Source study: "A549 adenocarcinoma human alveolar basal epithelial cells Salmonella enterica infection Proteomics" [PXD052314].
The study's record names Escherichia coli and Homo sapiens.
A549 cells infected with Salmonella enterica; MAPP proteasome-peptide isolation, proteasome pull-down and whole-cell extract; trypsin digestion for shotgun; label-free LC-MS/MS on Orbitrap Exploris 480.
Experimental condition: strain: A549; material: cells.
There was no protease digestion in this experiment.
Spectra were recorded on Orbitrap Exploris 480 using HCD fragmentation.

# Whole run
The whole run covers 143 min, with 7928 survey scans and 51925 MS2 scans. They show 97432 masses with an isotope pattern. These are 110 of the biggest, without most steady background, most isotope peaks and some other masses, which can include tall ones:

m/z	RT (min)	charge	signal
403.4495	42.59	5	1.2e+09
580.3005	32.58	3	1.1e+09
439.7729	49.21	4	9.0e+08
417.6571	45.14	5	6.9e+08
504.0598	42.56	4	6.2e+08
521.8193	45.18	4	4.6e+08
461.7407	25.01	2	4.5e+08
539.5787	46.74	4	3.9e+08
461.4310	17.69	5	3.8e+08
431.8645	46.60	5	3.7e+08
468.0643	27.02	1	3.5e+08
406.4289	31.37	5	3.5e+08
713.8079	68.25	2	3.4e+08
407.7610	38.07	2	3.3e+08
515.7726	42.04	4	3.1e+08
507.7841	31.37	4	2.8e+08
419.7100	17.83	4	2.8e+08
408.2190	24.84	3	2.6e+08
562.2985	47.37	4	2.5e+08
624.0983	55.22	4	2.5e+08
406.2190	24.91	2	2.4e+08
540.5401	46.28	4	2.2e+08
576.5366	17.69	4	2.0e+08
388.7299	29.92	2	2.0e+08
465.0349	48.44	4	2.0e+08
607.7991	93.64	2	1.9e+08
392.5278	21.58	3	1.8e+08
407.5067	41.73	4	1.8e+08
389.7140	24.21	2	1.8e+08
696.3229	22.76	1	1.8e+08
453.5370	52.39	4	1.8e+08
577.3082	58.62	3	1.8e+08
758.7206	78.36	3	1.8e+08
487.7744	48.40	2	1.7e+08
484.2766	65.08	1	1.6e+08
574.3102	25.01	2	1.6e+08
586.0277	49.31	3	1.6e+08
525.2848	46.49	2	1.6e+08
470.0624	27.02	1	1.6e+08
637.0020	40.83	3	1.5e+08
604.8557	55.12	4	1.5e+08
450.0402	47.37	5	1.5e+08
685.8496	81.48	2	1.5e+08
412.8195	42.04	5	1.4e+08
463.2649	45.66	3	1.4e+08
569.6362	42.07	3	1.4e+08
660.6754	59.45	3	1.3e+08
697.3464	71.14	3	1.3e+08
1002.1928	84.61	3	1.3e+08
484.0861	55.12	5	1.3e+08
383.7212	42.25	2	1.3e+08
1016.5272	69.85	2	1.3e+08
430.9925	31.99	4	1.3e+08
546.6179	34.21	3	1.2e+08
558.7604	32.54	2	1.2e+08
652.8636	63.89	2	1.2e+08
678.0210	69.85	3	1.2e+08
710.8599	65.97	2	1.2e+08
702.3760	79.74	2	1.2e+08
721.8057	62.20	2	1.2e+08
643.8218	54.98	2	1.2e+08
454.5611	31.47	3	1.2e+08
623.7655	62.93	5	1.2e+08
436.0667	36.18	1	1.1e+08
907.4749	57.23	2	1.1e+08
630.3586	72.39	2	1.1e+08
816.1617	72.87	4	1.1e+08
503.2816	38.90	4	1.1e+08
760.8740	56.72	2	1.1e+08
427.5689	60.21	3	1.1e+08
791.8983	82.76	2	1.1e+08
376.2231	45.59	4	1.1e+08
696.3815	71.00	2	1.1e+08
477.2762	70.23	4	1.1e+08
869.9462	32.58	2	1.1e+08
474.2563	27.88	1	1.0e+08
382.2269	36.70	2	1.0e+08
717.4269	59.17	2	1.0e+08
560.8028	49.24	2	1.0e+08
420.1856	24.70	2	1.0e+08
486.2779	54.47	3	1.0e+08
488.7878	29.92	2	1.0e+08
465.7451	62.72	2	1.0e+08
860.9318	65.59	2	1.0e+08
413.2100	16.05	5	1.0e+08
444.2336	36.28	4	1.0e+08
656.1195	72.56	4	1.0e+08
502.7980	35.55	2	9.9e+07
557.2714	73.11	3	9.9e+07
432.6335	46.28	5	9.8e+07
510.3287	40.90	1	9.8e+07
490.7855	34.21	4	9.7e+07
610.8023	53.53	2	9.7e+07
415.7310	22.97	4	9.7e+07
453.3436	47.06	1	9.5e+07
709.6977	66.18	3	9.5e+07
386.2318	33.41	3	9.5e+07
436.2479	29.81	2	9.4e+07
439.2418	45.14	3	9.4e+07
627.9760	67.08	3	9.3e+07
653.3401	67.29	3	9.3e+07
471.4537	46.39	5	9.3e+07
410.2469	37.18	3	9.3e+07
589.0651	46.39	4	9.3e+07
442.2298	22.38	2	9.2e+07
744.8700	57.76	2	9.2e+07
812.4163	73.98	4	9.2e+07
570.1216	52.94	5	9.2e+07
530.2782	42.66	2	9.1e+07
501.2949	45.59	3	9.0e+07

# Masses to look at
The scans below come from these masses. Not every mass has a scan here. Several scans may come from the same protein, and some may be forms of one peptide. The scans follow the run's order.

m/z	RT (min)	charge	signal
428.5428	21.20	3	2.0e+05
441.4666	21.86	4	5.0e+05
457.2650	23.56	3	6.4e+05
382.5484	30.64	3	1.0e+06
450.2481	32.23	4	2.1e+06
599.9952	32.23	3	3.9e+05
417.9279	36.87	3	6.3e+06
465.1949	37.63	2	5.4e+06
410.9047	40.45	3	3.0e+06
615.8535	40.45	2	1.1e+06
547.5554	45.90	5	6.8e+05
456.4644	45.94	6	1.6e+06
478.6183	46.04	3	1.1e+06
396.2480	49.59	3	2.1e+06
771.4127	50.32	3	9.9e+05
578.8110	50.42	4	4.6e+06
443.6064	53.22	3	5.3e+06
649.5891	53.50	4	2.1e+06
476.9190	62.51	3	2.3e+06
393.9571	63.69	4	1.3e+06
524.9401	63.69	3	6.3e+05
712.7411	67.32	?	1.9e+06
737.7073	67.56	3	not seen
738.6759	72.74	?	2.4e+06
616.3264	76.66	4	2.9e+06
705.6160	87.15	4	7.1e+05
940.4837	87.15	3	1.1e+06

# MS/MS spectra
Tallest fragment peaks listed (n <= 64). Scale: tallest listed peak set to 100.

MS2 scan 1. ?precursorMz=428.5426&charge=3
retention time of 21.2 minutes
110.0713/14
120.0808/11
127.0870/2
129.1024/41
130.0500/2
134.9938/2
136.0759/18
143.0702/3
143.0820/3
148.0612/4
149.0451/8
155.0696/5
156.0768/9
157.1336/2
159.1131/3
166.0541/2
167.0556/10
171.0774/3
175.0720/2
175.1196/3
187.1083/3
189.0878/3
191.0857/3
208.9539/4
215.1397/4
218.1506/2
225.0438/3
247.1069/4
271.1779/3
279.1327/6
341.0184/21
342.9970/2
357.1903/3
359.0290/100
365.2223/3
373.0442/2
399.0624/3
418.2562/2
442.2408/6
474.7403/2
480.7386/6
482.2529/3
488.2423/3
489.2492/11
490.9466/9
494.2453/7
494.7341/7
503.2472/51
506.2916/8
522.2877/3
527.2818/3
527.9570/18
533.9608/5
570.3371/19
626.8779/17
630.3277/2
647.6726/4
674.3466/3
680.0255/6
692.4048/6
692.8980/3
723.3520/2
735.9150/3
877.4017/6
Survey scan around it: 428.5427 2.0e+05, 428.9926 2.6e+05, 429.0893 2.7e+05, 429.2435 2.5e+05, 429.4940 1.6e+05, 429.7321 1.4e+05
First choice: KGGNFGGRSSGPY - 0.50; alternatively anything else - 0.50
Ions assigned:
ion	m/z
immonium F	120.0808
immonium Y	136.0759
y(2)	279.1327
b(4)	357.1903
b(10)++	474.7403
b(11)-H2O++	494.2453
b(11)-NH3++	494.7341
b(11)++	503.2472
y(7)	723.3520

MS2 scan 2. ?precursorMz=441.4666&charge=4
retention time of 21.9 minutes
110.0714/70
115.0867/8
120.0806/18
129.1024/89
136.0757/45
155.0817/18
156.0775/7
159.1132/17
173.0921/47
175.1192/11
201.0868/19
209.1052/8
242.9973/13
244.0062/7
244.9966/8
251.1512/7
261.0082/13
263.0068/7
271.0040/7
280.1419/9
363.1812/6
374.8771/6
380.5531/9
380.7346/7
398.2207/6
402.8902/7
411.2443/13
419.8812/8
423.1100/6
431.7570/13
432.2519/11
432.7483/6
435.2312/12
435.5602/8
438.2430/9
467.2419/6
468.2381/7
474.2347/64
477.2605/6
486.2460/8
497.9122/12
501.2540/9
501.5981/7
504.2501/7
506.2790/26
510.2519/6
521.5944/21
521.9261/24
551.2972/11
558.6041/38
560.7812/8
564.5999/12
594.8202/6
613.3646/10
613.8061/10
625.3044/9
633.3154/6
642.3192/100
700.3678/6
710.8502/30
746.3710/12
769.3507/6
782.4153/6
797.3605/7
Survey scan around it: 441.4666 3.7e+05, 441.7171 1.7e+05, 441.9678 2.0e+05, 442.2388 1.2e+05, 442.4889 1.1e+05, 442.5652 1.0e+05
First choice: AEAAHGTVTRHYRMY - 0.99
Ions assigned:
ion	m/z
immonium H	110.0714
immonium Y	136.0757
a(2)	173.0921
b(2)	201.0868
int(AH)	209.1052
int(AAH)	280.1419
y(11)+++	474.2347
y(12)+++	497.9122
y(13)+++	521.5944
y(13)+++ 13C	521.9261
y(14)+++	564.5999
y(9)++	613.8061
y(10)-H2O++	633.3154
y(10)++	642.3192
y(11)++	710.8502
y(12)++	746.3710
y(5)	769.3507

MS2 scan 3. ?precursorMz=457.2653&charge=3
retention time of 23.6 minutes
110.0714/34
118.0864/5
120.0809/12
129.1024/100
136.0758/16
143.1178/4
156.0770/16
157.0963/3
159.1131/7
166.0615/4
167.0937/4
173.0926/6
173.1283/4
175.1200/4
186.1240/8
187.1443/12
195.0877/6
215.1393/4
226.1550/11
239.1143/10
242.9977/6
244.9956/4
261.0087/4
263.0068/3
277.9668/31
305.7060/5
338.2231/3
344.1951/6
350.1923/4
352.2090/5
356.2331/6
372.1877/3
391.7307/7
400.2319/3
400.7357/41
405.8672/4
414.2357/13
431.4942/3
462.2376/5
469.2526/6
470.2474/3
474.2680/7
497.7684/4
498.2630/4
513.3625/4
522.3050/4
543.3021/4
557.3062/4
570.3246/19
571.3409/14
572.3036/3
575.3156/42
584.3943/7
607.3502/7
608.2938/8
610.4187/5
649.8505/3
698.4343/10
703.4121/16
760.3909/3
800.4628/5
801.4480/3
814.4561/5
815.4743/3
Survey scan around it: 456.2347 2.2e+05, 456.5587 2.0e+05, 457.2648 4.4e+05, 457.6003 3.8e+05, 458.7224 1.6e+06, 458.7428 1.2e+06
First choice: GVKAVDPKTGREI - 0.98
Ions assigned:
ion	m/z
a(2)	129.1024
b(2)	157.0963
int(PK)	226.1550
b(4)-H2O	338.2231
y(6)++	352.2090
b(4)	356.2331
y(7)-H2O++	391.7307
y(7)++	400.7357
int(KAVD)	414.2357
y(4)	474.2680
y(10)++	543.3021
y(5)-H2O	557.3062
b(6)	570.3246
y(5)	575.3156
y(11)++	607.3502
y(6)	703.4121
y(7)	800.4628

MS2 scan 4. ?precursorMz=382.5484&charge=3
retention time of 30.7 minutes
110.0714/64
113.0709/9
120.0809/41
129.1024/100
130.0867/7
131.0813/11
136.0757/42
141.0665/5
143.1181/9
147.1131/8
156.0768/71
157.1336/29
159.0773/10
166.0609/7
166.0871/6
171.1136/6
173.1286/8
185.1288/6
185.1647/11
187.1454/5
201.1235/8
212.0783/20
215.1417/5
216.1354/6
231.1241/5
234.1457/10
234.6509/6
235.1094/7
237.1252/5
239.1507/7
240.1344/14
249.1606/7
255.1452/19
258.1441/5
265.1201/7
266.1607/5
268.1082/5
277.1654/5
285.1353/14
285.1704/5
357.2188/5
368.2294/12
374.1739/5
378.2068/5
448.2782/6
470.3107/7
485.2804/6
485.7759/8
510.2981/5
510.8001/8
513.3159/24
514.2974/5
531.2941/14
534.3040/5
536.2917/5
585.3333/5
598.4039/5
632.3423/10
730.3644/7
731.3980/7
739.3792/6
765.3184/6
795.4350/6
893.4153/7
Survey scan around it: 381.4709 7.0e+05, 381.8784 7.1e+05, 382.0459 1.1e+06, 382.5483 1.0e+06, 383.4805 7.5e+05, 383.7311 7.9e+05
First choice: GTQKVTYLVH - 0.99
Ions assigned:
ion	m/z
immonium H	110.0714
a(2)	131.0813
immonium Y	136.0757
b(2)-H2O	141.0665
y(1)	156.0768
b(2)	159.0773
y(2)	255.1452
y(3)	368.2294
y(8)-H2O++	485.2804
y(8)-NH3++	485.7759
b(5)	514.2974
y(4)	531.2941
y(9)-NH3++	536.2917
y(5)	632.3423
y(6)	731.3980

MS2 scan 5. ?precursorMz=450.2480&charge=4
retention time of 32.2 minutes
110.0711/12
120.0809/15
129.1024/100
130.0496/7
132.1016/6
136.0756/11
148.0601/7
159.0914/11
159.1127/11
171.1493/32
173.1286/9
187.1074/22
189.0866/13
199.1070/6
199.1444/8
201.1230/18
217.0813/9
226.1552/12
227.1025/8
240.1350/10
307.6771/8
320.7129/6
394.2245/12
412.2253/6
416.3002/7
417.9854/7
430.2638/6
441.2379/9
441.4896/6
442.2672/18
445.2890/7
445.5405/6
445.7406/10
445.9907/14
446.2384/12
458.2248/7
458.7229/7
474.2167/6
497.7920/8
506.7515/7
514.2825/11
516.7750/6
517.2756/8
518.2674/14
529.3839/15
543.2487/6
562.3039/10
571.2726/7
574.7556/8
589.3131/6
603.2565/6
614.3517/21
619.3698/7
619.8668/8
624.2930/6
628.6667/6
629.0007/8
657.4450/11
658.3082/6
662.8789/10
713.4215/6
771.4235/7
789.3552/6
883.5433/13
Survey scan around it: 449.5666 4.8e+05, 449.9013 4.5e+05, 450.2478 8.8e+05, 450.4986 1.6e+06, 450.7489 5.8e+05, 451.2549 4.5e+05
First choice: [+42.0106]-SKSESPKEPEQLRKL - 0.99
Ions assigned:
ion	m/z
b(1)	130.0496
y(1)	132.1016
b(2)-H2O	240.1350
y(5)-NH3++	320.7129
y(3)	416.3002
y(14)++++	417.9854
y(7)++	442.2672
prec-H2O++++	445.7406
prec-NH3++++	445.9907
prec-NH3++++ 13C	446.2384
b(8)++	458.2248
b(8)++ 13C	458.7229
b(4)	474.2167
y(8)-H2O++	497.7920
b(9)++	506.7515
y(13)+++	514.2825
y(4)	529.3839
b(5)-H2O	543.2487
b(10)++	571.2726
y(10)++	619.3698
y(10)++ 13C	619.8668
y(5)	657.4450
b(6)	658.3082
y(11)++	662.8789
y(7)	883.5433

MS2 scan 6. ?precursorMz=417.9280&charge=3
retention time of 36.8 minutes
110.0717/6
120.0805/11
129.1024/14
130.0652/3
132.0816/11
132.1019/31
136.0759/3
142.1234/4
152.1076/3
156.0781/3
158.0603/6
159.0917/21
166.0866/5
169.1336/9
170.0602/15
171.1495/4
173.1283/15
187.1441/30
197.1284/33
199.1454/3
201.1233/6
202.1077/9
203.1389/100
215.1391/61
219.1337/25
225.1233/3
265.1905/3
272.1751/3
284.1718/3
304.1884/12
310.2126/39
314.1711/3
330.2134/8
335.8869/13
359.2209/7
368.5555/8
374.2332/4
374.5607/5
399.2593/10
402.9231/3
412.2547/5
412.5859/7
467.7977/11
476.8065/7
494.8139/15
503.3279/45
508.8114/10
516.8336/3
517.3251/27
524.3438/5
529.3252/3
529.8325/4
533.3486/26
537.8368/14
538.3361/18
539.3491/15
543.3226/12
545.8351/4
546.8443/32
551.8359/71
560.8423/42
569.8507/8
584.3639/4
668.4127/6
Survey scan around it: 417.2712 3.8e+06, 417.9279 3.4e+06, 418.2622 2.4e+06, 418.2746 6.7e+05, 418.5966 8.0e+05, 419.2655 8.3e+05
First choice: WLRKPRPVSL - 0.99
Ions assigned:
ion	m/z
y(1)	132.1019
immonium W	159.0917
y(2)-H2O	201.1233
y(2)	219.1337
a(2)	272.1751
b(4)-NH3++	284.1718
prec-NH3+++	412.2547
prec-NH3+++ 13C	412.5859
y(8)++	476.8065
b(8)-NH3++	508.8114
b(8)++	517.3251
y(9)-H2O++	524.3438
y(9)++	533.3486
b(9)-H2O++	551.8359
b(9)++	560.8423
b(4)	584.3639
y(6)	668.4127

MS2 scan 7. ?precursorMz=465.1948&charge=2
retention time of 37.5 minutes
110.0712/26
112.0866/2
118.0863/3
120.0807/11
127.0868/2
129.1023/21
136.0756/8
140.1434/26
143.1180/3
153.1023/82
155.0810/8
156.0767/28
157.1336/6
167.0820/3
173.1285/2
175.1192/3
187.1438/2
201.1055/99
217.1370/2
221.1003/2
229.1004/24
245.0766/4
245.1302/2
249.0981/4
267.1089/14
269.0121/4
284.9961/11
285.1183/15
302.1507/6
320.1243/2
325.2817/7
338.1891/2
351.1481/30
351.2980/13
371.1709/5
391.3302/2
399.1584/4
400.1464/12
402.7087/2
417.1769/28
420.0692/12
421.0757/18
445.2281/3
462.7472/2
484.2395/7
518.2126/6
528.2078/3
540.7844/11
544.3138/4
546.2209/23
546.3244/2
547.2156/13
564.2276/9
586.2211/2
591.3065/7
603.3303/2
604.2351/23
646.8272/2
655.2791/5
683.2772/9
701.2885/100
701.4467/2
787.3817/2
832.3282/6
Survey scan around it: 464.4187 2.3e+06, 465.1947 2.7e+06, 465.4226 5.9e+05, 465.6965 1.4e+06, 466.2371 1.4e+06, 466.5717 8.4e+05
First choice: PMPGFDEH - 0.99
Ions assigned:
ion	m/z
immonium H	110.0712
immonium F	120.0807
int(PG-CO)	127.0868
int(PG)	155.0810
y(1)	156.0767
a(2)	201.1055
b(2)	229.1004
int(DE)	245.0766
y(2)-H2O	267.1089
y(2)	285.1183
int(PGF)	302.1507
int(GFD)	320.1243
y(6)++	351.1481
y(3)	400.1464
int(PGFD)	417.1769
int(PGFDE)	546.2209
y(4)	547.2156
y(5)-H2O	586.2211
y(5)	604.2351
y(6)-H2O	683.2772
y(6)	701.2885
y(7)	832.3282

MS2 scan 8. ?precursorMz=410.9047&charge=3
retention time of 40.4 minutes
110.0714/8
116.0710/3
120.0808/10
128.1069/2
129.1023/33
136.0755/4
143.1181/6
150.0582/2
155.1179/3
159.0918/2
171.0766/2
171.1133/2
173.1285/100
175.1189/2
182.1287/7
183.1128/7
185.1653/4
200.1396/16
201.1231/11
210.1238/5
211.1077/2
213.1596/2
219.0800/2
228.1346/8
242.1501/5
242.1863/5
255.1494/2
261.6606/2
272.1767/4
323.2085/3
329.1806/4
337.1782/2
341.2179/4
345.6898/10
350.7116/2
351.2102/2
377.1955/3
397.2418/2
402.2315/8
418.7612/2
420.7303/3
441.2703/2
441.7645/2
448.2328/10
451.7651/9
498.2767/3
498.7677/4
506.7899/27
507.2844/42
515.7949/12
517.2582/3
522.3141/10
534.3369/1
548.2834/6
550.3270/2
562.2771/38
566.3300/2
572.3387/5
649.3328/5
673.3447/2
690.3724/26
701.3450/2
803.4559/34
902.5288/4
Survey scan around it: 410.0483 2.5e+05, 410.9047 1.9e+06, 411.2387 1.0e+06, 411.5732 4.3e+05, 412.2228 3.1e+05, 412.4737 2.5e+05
First choice: SLQVLKNARAM - 0.99
Ions assigned:
ion	m/z
y(1)	150.0582
a(2)	173.1285
b(2)-H2O	183.1128
int(VL-CO)	185.1653
int(QV-CO)	200.1396
b(2)	201.1231
int(VL)	213.1596
int(QV)	228.1346
int(LQ)	242.1501
int(LK)	242.1863
b(3)	329.1806
y(6)-NH3++	337.1782
int(LQV)	341.2179
y(6)++	345.6898
y(3)	377.1955
y(7)++	402.2315
y(4)	448.2328
y(8)++	451.7651
y(9)-NH3++	507.2844
y(9)++	515.7949
y(5)	562.2771
y(10)++	572.3387
y(6)-NH3	673.3447
y(6)	690.3724
y(7)	803.4559
y(8)	902.5288

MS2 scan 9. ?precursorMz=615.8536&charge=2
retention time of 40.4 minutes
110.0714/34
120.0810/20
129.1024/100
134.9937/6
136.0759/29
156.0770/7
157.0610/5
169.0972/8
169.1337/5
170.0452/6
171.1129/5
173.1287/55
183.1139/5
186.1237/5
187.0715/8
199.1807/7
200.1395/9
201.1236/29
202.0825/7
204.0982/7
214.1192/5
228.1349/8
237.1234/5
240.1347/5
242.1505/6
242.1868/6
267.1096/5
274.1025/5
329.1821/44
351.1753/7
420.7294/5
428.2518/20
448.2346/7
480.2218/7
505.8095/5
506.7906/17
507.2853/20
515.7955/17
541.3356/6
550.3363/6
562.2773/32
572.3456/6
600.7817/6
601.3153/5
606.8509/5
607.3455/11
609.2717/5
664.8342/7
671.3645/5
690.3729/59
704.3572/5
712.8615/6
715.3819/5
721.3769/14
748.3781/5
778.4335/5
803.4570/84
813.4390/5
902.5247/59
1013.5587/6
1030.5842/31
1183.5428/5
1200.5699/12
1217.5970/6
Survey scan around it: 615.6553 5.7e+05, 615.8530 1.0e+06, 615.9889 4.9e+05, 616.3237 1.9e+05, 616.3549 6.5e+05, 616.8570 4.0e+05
The same neutral mass as scan 8, at another charge and at about the same time. Shared peaks include scan 8's b(2), b(3), y(4), y(5), y(6), y(7), y(8) and y(9)++.
First choice: SLQVLKNARAM - 0.99
Ions assigned:
ion	m/z
a(2)	173.1287
b(2)-H2O	183.1139
int(QV-CO)	200.1395
b(2)	201.1236
int(QV)	228.1349
int(LQ)	242.1505
int(LK)	242.1868
b(3)	329.1821
b(4)	428.2518
y(4)	448.2346
b(9)++	505.8095
y(9)-NH3++	507.2853
y(9)++	515.7955
b(5)	541.3356
y(5)	562.2773
prec-H2O++	606.8509
prec-NH3++	607.3455
y(6)	690.3729
y(7)	803.4570
y(8)	902.5247
y(9)-NH3	1013.5587
y(9)	1030.5842

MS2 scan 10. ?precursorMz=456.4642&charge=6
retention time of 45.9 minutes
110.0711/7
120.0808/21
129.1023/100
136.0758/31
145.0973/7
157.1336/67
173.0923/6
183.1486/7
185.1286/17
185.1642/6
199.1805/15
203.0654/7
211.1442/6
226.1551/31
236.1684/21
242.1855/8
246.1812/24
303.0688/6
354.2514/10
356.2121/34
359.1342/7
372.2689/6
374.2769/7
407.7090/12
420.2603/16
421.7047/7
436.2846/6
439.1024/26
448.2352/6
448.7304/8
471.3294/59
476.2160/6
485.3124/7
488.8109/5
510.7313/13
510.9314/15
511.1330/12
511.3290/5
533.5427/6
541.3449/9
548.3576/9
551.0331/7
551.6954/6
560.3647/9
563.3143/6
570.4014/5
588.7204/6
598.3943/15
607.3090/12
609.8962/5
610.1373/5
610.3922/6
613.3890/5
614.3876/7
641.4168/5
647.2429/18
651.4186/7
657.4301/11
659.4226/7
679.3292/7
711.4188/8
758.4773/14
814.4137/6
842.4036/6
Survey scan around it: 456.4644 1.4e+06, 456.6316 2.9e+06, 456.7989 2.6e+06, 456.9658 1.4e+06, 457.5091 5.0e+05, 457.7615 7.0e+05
First choice: ALIKDKILFKTRPKPIITSVPKKV - 0.90
Ions assigned:
ion	m/z
immonium F	120.0808
a(2)	157.1336
b(2)	185.1286
y(4)++	236.1684
y(2)	246.1812
int(PKK)	354.2514
y(3)	374.2769
y(8)++	436.2846
y(4)	471.3294
int(IKDK)	485.3124
b(14)+++	551.6954
y(5)	570.4014
y(17)+++	651.4186
y(6)	657.4301
y(7)	758.4773

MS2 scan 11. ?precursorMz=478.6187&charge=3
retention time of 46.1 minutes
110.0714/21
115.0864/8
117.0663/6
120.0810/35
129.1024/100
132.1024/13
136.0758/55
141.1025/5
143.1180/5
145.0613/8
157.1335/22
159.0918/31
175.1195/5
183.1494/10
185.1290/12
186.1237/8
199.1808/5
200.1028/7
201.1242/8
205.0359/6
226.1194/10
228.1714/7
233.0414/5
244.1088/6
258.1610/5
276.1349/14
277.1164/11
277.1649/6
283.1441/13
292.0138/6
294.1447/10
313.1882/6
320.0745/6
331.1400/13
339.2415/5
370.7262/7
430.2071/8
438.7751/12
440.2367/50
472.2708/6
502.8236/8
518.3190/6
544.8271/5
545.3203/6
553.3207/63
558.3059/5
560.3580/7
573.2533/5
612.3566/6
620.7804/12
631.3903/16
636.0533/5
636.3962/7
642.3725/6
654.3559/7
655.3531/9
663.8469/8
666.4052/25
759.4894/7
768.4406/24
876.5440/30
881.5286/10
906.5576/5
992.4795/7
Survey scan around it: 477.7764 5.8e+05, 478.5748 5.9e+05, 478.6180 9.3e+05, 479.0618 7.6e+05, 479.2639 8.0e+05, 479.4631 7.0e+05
First choice: SGWVKPIIIGRHA - 0.99
Ions assigned:
ion	m/z
immonium H	110.0714
a(2)	117.0663
b(2)	145.0613
immonium W	159.0918
y(5)++	277.1649
b(3)	331.1400
int(KPI)	339.2415
b(4)	430.2071
y(8)++	438.7751
y(4)	440.2367
y(9)++	502.8236
y(5)	553.3207
b(5)	558.3059
b(6)	655.3531
y(6)	666.4052
b(7)	768.4406
y(8)	876.5440
b(8)	881.5286

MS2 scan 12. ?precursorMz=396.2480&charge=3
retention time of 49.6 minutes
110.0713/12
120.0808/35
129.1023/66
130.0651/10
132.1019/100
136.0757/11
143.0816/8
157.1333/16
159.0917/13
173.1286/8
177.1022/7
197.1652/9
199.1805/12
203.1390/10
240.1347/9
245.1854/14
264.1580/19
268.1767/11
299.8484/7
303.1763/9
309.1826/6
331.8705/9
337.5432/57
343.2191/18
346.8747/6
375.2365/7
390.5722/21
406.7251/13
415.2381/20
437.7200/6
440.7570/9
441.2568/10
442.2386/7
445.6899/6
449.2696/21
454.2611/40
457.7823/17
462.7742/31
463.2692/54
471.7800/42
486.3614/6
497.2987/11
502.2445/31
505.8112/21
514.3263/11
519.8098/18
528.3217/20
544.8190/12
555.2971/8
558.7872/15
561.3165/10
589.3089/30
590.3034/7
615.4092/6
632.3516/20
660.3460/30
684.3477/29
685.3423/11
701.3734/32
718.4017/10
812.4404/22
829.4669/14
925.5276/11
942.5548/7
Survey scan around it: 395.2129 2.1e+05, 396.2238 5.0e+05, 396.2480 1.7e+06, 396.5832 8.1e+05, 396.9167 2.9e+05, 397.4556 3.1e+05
First choice: KRTWEKLLL - 0.98
Ions assigned:
ion	m/z
y(1)	132.1019
immonium W	159.0917
y(2)	245.1854
b(2)-NH3	268.1767
prec-NH3+++	390.5722
b(6)-NH3++	406.7251
b(6)++	415.2381
b(7)-H2O++	462.7742
b(7)-NH3++	463.2692
b(7)++	471.7800
y(4)	486.3614
b(8)-NH3++	519.8098
b(8)++	528.3217
y(5)	615.4092
b(5)-NH3	684.3477
b(5)	701.3734
b(6)-NH3	812.4404
b(6)	829.4669
b(7)-NH3	925.5276
b(7)	942.5548

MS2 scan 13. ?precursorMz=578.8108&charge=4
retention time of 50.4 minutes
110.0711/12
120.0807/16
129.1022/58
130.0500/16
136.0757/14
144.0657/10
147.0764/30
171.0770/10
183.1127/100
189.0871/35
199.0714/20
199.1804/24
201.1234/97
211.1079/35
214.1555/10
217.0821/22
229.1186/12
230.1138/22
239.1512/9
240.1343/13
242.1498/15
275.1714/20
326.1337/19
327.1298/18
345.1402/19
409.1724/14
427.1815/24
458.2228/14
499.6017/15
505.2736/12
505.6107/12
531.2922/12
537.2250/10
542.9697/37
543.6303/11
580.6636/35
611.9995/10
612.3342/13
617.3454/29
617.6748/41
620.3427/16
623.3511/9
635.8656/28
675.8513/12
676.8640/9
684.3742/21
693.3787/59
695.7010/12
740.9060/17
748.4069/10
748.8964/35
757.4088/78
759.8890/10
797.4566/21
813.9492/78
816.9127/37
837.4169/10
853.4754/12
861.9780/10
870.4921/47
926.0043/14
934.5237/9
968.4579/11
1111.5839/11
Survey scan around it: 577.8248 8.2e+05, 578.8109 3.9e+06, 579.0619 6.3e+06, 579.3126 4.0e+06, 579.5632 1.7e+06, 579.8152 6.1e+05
First choice: EVDTQLLQDAARKEALQQKQ - 0.99
Ions assigned:
ion	m/z
y(1)-NH3	130.0500
y(1)	147.0764
int(DT-CO)	189.0871
int(DT-H2O)	199.0714
a(2)	201.1234
b(2)-H2O	211.1079
int(QL-CO)	214.1555
int(DT)	217.0821
b(2)	229.1186
int(TQ)	230.1138
int(QL)	242.1498
y(2)	275.1714
b(3)-H2O	326.1337
int(DTQ-H2O)	327.1298
int(DTQ)	345.1402
b(4)-H2O	427.1815
int(DTQL)	458.2228
y(13)+++	505.2736
y(13)+++ 13C	505.6107
y(4)	531.2922
y(14)+++	542.9697
y(15)+++	580.6636
y(16)+++	623.3511
y(11)++	635.8656
y(12)-H2O++	684.3742
y(12)++	693.3787
y(13)-H2O++	748.4069
y(13)-NH3++	748.8964
y(13)++	757.4088
y(14)++	813.9492
y(15)-NH3++	861.9780
y(15)++	870.4921
y(16)-NH3++	926.0043
y(16)++	934.5237

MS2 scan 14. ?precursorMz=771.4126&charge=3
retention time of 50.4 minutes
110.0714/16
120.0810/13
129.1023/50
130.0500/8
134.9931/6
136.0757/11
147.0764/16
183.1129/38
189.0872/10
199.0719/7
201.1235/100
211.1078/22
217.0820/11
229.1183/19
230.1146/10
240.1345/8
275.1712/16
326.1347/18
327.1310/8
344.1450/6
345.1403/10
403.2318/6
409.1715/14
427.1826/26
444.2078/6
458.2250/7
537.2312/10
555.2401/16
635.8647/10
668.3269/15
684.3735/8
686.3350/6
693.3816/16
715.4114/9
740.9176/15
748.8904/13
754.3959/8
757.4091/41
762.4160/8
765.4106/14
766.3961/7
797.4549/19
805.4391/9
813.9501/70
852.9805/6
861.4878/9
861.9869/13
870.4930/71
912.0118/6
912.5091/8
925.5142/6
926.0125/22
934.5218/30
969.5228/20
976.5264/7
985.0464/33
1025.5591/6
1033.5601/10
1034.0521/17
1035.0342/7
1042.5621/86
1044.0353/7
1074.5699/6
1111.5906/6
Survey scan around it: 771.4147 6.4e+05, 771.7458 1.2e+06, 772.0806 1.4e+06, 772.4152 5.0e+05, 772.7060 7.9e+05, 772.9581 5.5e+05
The same neutral mass as scan 13, in a different charge state and at about the same time. Shared peaks include scan 13's y(1), y(2), y(11)++, y(12)++, y(13)++, y(14)++, y(15)++ and y(16)++.
First choice: EVDTQLLQDAARKEALQQKQ - 0.99
Ions assigned:
ion	m/z
y(1)-NH3	130.0500
y(1)	147.0764
int(DT-CO)	189.0872
int(DT-H2O)	199.0719
a(2)	201.1235
b(2)-H2O	211.1078
int(DT)	217.0820
b(2)	229.1183
int(TQ)	230.1146
y(2)	275.1712
b(3)-H2O	326.1347
int(DTQ-H2O)	327.1310
b(3)	344.1450
int(DTQ)	345.1403
y(3)	403.2318
b(4)-H2O	427.1826
int(VDTQ)	444.2078
int(DTQL)	458.2250
b(5)-H2O	555.2401
y(11)++	635.8647
b(6)-H2O	668.3269
y(12)-H2O++	684.3735
b(6)	686.3350
y(12)++	693.3816
y(6)	715.4114
y(13)-NH3++	748.8904
y(13)++	757.4091
prec-H2O+++	765.4106
y(14)-NH3++	805.4391
y(14)++	813.9501
y(15)-H2O++	861.4878
y(15)-NH3++	861.9869
y(15)++	870.4930
y(16)-H2O++	925.5142
y(16)-NH3++	926.0125
y(16)++	934.5218
y(17)-NH3++	976.5264
y(17)++	985.0464
y(18)-H2O++	1033.5601
y(18)-NH3++	1034.0521
y(18)++	1042.5621
b(19)-H2O++	1074.5699

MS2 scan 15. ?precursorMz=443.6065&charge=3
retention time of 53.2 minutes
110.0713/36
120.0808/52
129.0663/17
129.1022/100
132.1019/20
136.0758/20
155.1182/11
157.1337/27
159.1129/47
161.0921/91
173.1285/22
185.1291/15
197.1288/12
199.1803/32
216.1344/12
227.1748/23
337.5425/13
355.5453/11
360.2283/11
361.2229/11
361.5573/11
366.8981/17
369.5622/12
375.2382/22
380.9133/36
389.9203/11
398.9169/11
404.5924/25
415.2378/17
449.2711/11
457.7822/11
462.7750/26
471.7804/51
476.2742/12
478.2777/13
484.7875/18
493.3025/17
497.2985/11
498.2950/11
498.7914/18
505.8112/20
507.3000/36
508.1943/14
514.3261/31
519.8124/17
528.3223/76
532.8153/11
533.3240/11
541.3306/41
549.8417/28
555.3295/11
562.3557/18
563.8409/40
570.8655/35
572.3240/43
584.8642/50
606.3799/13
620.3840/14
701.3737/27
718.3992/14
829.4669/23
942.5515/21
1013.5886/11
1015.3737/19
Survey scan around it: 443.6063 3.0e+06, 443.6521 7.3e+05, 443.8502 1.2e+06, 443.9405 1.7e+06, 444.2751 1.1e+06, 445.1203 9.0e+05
Relative to scan 12, the neutral mass is about 142.08 Da heavier. Shared peaks include that scan's b(5), b(6), b(6)++, b(7), b(7)++ and b(8)++.
First choice: KRTWEKLLLAA - 0.99
Ions assigned:
ion	m/z
y(2)	161.0921
b(6)++	415.2378
b(7)-H2O++	462.7750
b(7)++	471.7804
b(8)-NH3++	519.8124
b(8)++	528.3223
b(9)++	584.8642
b(10)++	620.3840
b(5)	701.3737
b(6)	829.4669
b(7)	942.5515

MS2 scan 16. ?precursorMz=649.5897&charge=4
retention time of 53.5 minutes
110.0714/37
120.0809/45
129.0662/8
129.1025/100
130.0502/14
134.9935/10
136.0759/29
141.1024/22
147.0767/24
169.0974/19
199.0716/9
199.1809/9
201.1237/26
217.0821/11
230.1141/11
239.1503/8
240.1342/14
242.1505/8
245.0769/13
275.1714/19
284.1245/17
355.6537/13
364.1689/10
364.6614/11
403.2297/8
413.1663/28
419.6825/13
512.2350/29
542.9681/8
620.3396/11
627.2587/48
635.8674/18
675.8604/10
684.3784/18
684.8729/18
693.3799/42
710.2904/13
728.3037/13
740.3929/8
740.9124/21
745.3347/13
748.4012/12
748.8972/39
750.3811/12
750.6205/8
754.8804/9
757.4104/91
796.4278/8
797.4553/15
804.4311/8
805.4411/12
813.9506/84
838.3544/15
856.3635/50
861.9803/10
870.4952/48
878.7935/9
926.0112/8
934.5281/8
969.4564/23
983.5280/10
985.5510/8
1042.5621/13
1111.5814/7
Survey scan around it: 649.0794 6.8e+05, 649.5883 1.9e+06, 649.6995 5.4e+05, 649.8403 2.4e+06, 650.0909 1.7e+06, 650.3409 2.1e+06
Compared with scan 14, the neutral mass is about 283.11 Da heavier. Recurring here: that scan's y(3), y(11)++, y(12)++, y(13)++, y(14)++, y(15)++, y(16)++ and y(18)++. Shifted by that mass: scan 14's b(2) to 512.2350 (b(5) here), b(3) to 627.2587 (b(6) here), b(6) to 969.4564 (b(9) here).
First choice: PADEVDTQLLQDAARKEALQQKQ - 0.99
Ions assigned:
ion	m/z
y(1)-H2O	129.0662
y(1)-NH3	130.0502
a(2)	141.1024
y(1)	147.0767
b(2)	169.0974
int(DT-H2O)	199.0716
int(DT)	217.0821
int(TQ)	230.1141
int(QL)	242.1505
int(DE)	245.0769
y(2)	275.1714
b(3)	284.1245
y(3)	403.2297
b(4)	413.1663
b(5)	512.2350
y(14)+++	542.9681
b(6)	627.2587
y(11)++	635.8674
y(12)-H2O++	684.3784
y(12)-NH3++	684.8729
y(12)++	693.3799
b(7)-H2O	710.2904
b(7)	728.3037
y(13)-H2O++	748.4012
y(13)-NH3++	748.8972
y(13)++	757.4104
y(14)-NH3++	805.4411
y(14)++	813.9506
b(8)-H2O	838.3544
b(8)	856.3635
y(15)-NH3++	861.9803
y(15)++	870.4952
y(16)-NH3++	926.0112
y(16)++	934.5281
b(9)	969.4564
y(18)++	1042.5621

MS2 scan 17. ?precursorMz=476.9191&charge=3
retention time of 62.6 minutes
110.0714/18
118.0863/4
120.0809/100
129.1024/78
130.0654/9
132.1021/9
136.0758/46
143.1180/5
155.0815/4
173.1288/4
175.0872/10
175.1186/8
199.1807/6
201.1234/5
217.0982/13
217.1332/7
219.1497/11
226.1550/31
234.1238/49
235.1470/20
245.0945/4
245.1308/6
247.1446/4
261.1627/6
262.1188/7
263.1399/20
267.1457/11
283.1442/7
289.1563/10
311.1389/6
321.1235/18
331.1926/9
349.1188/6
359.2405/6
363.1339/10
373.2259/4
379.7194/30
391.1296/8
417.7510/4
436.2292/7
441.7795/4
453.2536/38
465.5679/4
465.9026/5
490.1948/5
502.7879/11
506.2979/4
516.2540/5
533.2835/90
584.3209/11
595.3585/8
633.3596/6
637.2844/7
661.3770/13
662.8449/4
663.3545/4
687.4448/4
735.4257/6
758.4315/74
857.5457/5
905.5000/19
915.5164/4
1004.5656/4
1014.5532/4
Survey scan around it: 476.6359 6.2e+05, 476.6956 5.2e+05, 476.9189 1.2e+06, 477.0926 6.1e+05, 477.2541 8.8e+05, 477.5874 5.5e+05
First choice: NFYVFPKPFNR - 0.99
Ions assigned:
ion	m/z
immonium F	120.0809
immonium Y	136.0758
y(1)	175.1186
int(FP-CO)	217.1332
int(VF-CO)	219.1497
int(PK)	226.1550
a(2)	234.1238
b(2)-NH3	245.0945
int(FP)	245.1308
int(VF)	247.1446
b(2)	262.1188
int(YV)	263.1399
y(4)++	267.1457
int(FY-CO)	283.1442
int(FY)	311.1389
y(5)++	331.1926
int(FPK)	373.2259
y(6)++	379.7194
y(3)	436.2292
y(7)++	453.2536
y(8)++	502.7879
y(4)-NH3	516.2540
y(4)	533.2835
y(9)++	584.3209
y(5)	661.3770
y(6)	758.4315
y(7)	905.5000
y(8)	1004.5656

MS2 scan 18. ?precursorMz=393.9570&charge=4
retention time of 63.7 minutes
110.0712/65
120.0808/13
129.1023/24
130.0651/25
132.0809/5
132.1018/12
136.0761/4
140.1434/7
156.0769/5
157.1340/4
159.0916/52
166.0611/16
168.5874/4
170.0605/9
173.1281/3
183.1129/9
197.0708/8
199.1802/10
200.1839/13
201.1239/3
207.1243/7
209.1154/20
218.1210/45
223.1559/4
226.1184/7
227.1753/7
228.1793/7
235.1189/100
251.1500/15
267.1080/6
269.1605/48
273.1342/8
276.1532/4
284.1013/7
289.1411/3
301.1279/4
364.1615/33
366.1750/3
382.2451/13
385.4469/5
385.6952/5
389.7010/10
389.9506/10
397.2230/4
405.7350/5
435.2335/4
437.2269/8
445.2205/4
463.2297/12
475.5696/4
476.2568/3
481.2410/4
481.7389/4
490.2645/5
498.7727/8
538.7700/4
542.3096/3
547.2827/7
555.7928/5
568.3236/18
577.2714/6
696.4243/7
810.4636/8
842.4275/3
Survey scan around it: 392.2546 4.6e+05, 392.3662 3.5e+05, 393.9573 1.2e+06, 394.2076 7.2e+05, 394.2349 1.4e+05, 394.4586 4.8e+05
First choice: PHEVNWNKWIHL - 0.99
Ions assigned:
ion	m/z
immonium H	110.0712
y(1)	132.1018
immonium W	159.0916
a(2)	207.1243
b(2)	235.1189
y(2)-H2O	251.1500
int(HE)	267.1080
y(2)	269.1605
int(NW-CO)	273.1342
b(5)++	289.1411
int(NW)	301.1279
b(3)	364.1615
int(HEV)	366.1750
y(3)	382.2451
prec-NH3++++	389.7010
prec-NH3++++ 13C	389.9506
y(6)-NH3++	397.2230
y(6)++	405.7350
a(4)	435.2335
int(WIH)	437.2269
b(4)-H2O	445.2205
b(4)	463.2297
b(11)+++	481.2410
y(7)-NH3++	490.2645
y(7)++	498.7727
int(NKWI)	542.3096
y(8)-NH3++	547.2827
y(8)++	555.7928
y(4)	568.3236
b(5)	577.2714
y(5)	696.4243
y(6)	810.4636

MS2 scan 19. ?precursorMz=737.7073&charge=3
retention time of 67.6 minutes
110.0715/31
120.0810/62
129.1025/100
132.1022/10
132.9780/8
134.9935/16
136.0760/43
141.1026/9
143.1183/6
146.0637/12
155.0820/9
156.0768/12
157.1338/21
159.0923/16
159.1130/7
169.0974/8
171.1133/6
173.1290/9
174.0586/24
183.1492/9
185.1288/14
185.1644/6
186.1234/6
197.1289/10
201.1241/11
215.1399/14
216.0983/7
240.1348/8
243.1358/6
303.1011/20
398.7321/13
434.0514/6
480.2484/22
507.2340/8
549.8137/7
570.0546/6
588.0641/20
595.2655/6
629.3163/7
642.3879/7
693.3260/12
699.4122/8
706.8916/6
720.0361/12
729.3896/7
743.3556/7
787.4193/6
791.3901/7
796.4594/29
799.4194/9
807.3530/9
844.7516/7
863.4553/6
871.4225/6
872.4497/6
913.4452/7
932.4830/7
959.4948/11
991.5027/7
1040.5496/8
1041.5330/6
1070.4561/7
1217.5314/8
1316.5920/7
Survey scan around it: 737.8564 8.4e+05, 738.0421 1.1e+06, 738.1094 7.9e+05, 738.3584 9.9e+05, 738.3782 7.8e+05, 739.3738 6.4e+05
First choice: YGDQYRATDFVVPGPGKVEI - 0.90
Ions assigned:
ion	m/z
immonium F	120.0810
y(1)	132.1022
immonium Y	136.0760
y(2)-H2O	243.1358
y(8)++	398.7321
y(6)	642.3879
y(7)	699.4122
y(8)	796.4594
b(9)	1070.4561
b(10)	1217.5314
b(11)	1316.5920

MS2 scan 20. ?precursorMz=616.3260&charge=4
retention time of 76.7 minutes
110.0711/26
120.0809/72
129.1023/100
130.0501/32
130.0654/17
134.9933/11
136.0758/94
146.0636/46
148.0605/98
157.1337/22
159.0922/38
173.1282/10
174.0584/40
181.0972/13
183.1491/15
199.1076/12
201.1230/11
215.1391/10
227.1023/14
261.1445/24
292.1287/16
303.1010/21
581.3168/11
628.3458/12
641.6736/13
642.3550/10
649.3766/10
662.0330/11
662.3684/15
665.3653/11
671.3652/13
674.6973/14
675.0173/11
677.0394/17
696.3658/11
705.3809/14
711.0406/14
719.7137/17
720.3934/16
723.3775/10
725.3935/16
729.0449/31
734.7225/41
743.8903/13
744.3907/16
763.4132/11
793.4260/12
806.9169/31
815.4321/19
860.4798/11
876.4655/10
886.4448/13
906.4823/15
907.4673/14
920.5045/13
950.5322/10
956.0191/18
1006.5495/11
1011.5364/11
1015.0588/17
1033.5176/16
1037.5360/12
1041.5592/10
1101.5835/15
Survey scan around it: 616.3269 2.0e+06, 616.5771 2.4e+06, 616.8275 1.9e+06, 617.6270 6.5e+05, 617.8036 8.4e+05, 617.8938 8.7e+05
First choice: [+42.0106]-MEIIRSNFKSNLHKVYQAIE - 0.99
Ions assigned:
ion	m/z
immonium H	110.0711
immonium F	120.0809
y(1)-H2O	130.0501
immonium Y	136.0758
a(1)	146.0636
y(1)	148.0605
b(1)	174.0584
y(2)	261.1445
int(YQ)	292.1287
b(2)	303.1010
b(17)+++	711.0406
b(18)+++	734.7225
b(13)++	806.9169
b(7)	886.4448
b(15)++	920.5045
y(17)-H2O++	1015.0588
b(8)	1033.5176
b(18)++	1101.5835

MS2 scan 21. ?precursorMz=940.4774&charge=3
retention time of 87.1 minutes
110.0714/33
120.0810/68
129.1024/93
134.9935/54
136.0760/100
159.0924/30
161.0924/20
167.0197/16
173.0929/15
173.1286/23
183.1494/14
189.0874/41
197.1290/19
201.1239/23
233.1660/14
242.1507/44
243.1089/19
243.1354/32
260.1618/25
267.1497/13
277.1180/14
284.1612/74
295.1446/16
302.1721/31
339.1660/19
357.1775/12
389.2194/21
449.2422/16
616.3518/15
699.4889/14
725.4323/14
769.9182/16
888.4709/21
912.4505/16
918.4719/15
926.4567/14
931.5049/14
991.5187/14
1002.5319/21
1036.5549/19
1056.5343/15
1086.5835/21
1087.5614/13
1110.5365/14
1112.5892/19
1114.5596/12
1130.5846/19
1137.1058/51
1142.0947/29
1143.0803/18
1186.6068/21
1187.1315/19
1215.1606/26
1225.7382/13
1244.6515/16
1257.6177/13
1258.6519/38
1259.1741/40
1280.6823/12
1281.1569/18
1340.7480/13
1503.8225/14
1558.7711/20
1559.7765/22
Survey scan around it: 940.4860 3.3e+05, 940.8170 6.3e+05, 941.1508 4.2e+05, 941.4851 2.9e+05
First choice: TSIFFESMPYKLNPKTGLIDYNQL - 0.90
Ions assigned:
ion	m/z
immonium F	120.0810
immonium Y	136.0760
a(2)	161.0924
b(2)	189.0874
y(2)-H2O	242.1507
y(2)-NH3	243.1354
y(2)	260.1618
b(3)-H2O	284.1612
b(3)	302.1721
y(3)-NH3	357.1775
int(PYK)	389.2194
b(4)	449.2422
int(PYKLN)	616.3518
b(20)++	1142.0947
y(11)-NH3	1244.6515
b(13)	1558.7711
b(13) 13C	1559.7765

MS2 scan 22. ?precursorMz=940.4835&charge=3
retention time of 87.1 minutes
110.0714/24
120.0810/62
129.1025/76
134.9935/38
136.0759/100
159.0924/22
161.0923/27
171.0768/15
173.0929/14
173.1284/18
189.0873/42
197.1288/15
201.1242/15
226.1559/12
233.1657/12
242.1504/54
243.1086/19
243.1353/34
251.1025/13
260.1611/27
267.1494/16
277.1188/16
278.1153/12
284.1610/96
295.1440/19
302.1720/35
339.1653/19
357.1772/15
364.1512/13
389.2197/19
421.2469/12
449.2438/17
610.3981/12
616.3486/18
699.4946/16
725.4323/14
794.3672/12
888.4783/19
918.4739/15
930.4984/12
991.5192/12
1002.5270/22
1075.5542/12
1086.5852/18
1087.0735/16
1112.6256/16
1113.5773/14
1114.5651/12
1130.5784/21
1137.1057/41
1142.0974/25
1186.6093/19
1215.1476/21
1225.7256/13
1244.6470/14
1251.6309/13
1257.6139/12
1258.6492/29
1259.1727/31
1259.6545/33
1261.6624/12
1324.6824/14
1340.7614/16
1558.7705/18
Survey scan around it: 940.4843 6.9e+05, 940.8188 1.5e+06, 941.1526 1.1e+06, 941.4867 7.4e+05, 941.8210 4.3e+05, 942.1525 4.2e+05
The same precursor as scan 21 and at about the same time. Recurring here: scan 21's b(2), b(3), b(4), b(13), b(20)++ and y(2).
First choice: TSIFFESMPYKLNPKTGLIDYNQL - 0.90
Ions assigned:
ion	m/z
immonium F	120.0810
immonium Y	136.0759
a(2)	161.0923
b(2)-H2O	171.0768
int(SI-CO)	173.1284
b(2)	189.0873
int(SI)	201.1242
int(PK)	226.1559
y(2)-H2O	242.1504
int(NQ)	243.1086
y(2)-NH3	243.1353
y(2)	260.1611
int(FF-CO)	267.1494
int(FE)	277.1188
int(YN)	278.1153
b(3)-H2O	284.1610
int(FF)	295.1440
b(3)	302.1720
y(3)-NH3	357.1772
int(FES)	364.1512
int(PYK)	389.2197
a(4)	421.2469
b(4)	449.2438
int(PKTGLI)	610.3981
int(PYKLN)	616.3486
b(7)-H2O	794.3672
y(8)-NH3	918.4739
y(16)-NH3++	930.4984
b(20)++	1142.0974
y(11)-NH3	1244.6470
y(21)++	1259.6545
b(13)	1558.7705

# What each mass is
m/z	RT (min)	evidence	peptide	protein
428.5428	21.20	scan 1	KGGNFGGRSSGPY (uncertain)	HNRNPA1 (or a close relative), if the peptide is right
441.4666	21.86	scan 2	AEAAHGTVTRHYRMY	IDH1
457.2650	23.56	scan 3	GVKAVDPKTGREI	SHMT2
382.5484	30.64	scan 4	GTQKVTYLVH	IDH1
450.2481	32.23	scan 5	[+42.0106]-SKSESPKEPEQLRKL	HNRNPA1 (or a close relative)
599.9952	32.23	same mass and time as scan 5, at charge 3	[+42.0106]-SKSESPKEPEQLRKL	HNRNPA1 (or a close relative)
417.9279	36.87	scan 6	WLRKPRPVSL	GTF3C1
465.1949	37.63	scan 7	PMPGFDEH	SHMT2
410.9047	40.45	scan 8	SLQVLKNARAM	SHMT2
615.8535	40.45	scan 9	SLQVLKNARAM	SHMT2
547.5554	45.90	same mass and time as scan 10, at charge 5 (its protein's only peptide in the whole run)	ALIKDKILFKTRPKPIITSVPKKV	CHTF8 (rests on one peptide)
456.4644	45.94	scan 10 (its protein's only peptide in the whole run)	ALIKDKILFKTRPKPIITSVPKKV	CHTF8 (rests on one peptide)
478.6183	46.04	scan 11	SGWVKPIIIGRHA	IDH1
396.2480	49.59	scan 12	KRTWEKLLL	RPSA2 (or a close relative)
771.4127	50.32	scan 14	EVDTQLLQDAARKEALQQKQ	LSM2
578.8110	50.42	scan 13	EVDTQLLQDAARKEALQQKQ	LSM2
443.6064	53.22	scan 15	KRTWEKLLLAA	RPSA2 (or a close relative)
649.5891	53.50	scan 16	PADEVDTQLLQDAARKEALQQKQ	LSM2
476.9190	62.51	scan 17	NFYVFPKPFNR	PARN
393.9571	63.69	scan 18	PHEVNWNKWIHL	GTF3C1
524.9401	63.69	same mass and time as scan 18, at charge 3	PHEVNWNKWIHL	GTF3C1
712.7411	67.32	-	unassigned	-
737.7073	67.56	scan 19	YGDQYRATDFVVPGPGKVEI	IDH1
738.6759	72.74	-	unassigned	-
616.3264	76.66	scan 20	[+42.0106]-MEIIRSNFKSNLHKVYQAIE	PARN
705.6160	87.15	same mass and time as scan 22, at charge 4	TSIFFESMPYKLNPKTGLIDYNQL	SHMT2
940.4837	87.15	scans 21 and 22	TSIFFESMPYKLNPKTGLIDYNQL	SHMT2

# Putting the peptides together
- Scans 2, 4, 11 and 19: 4 peptides of Isocitrate dehydrogenase [NADP] cytoplasmic (IDH1, O75874). These scans cover residues 122-154, 161-170 and 305-319 of its 414 residues.
- Scans 3, 7, 8, 9, 21 and 22: 4 peptides of Serine hydroxymethyltransferase, mitochondrial (SHMT2, P34897). These scans cover residues 186-209, 295-307, 351-361 and 497-504 of its 504 residues.
- Scans 6 and 18: 2 peptides of General transcription factor 3C polypeptide 1 (GTF3C1, Q12789). These scans cover residues 2051-2060 and 2098-2109 of its 2109 residues.
- Scans 12 and 15: 2 peptides of Small ribosomal subunit protein uS2B (RPSA2, A0A8I5KQE6). These scans cover residues 52-62 of its 295 residues. Each could also come from a close relative.
- Scans 13, 14 and 16: 2 peptides of U6 snRNA-associated Sm-like protein LSm2 (LSM2, Q9Y333). These scans cover residues 73-95 of its 95 residues.
- Scans 17 and 20: 2 peptides of Poly(A)-specific ribonuclease PARN (PARN, O95453). These scans cover residues 1-20 and 89-99 of its 639 residues.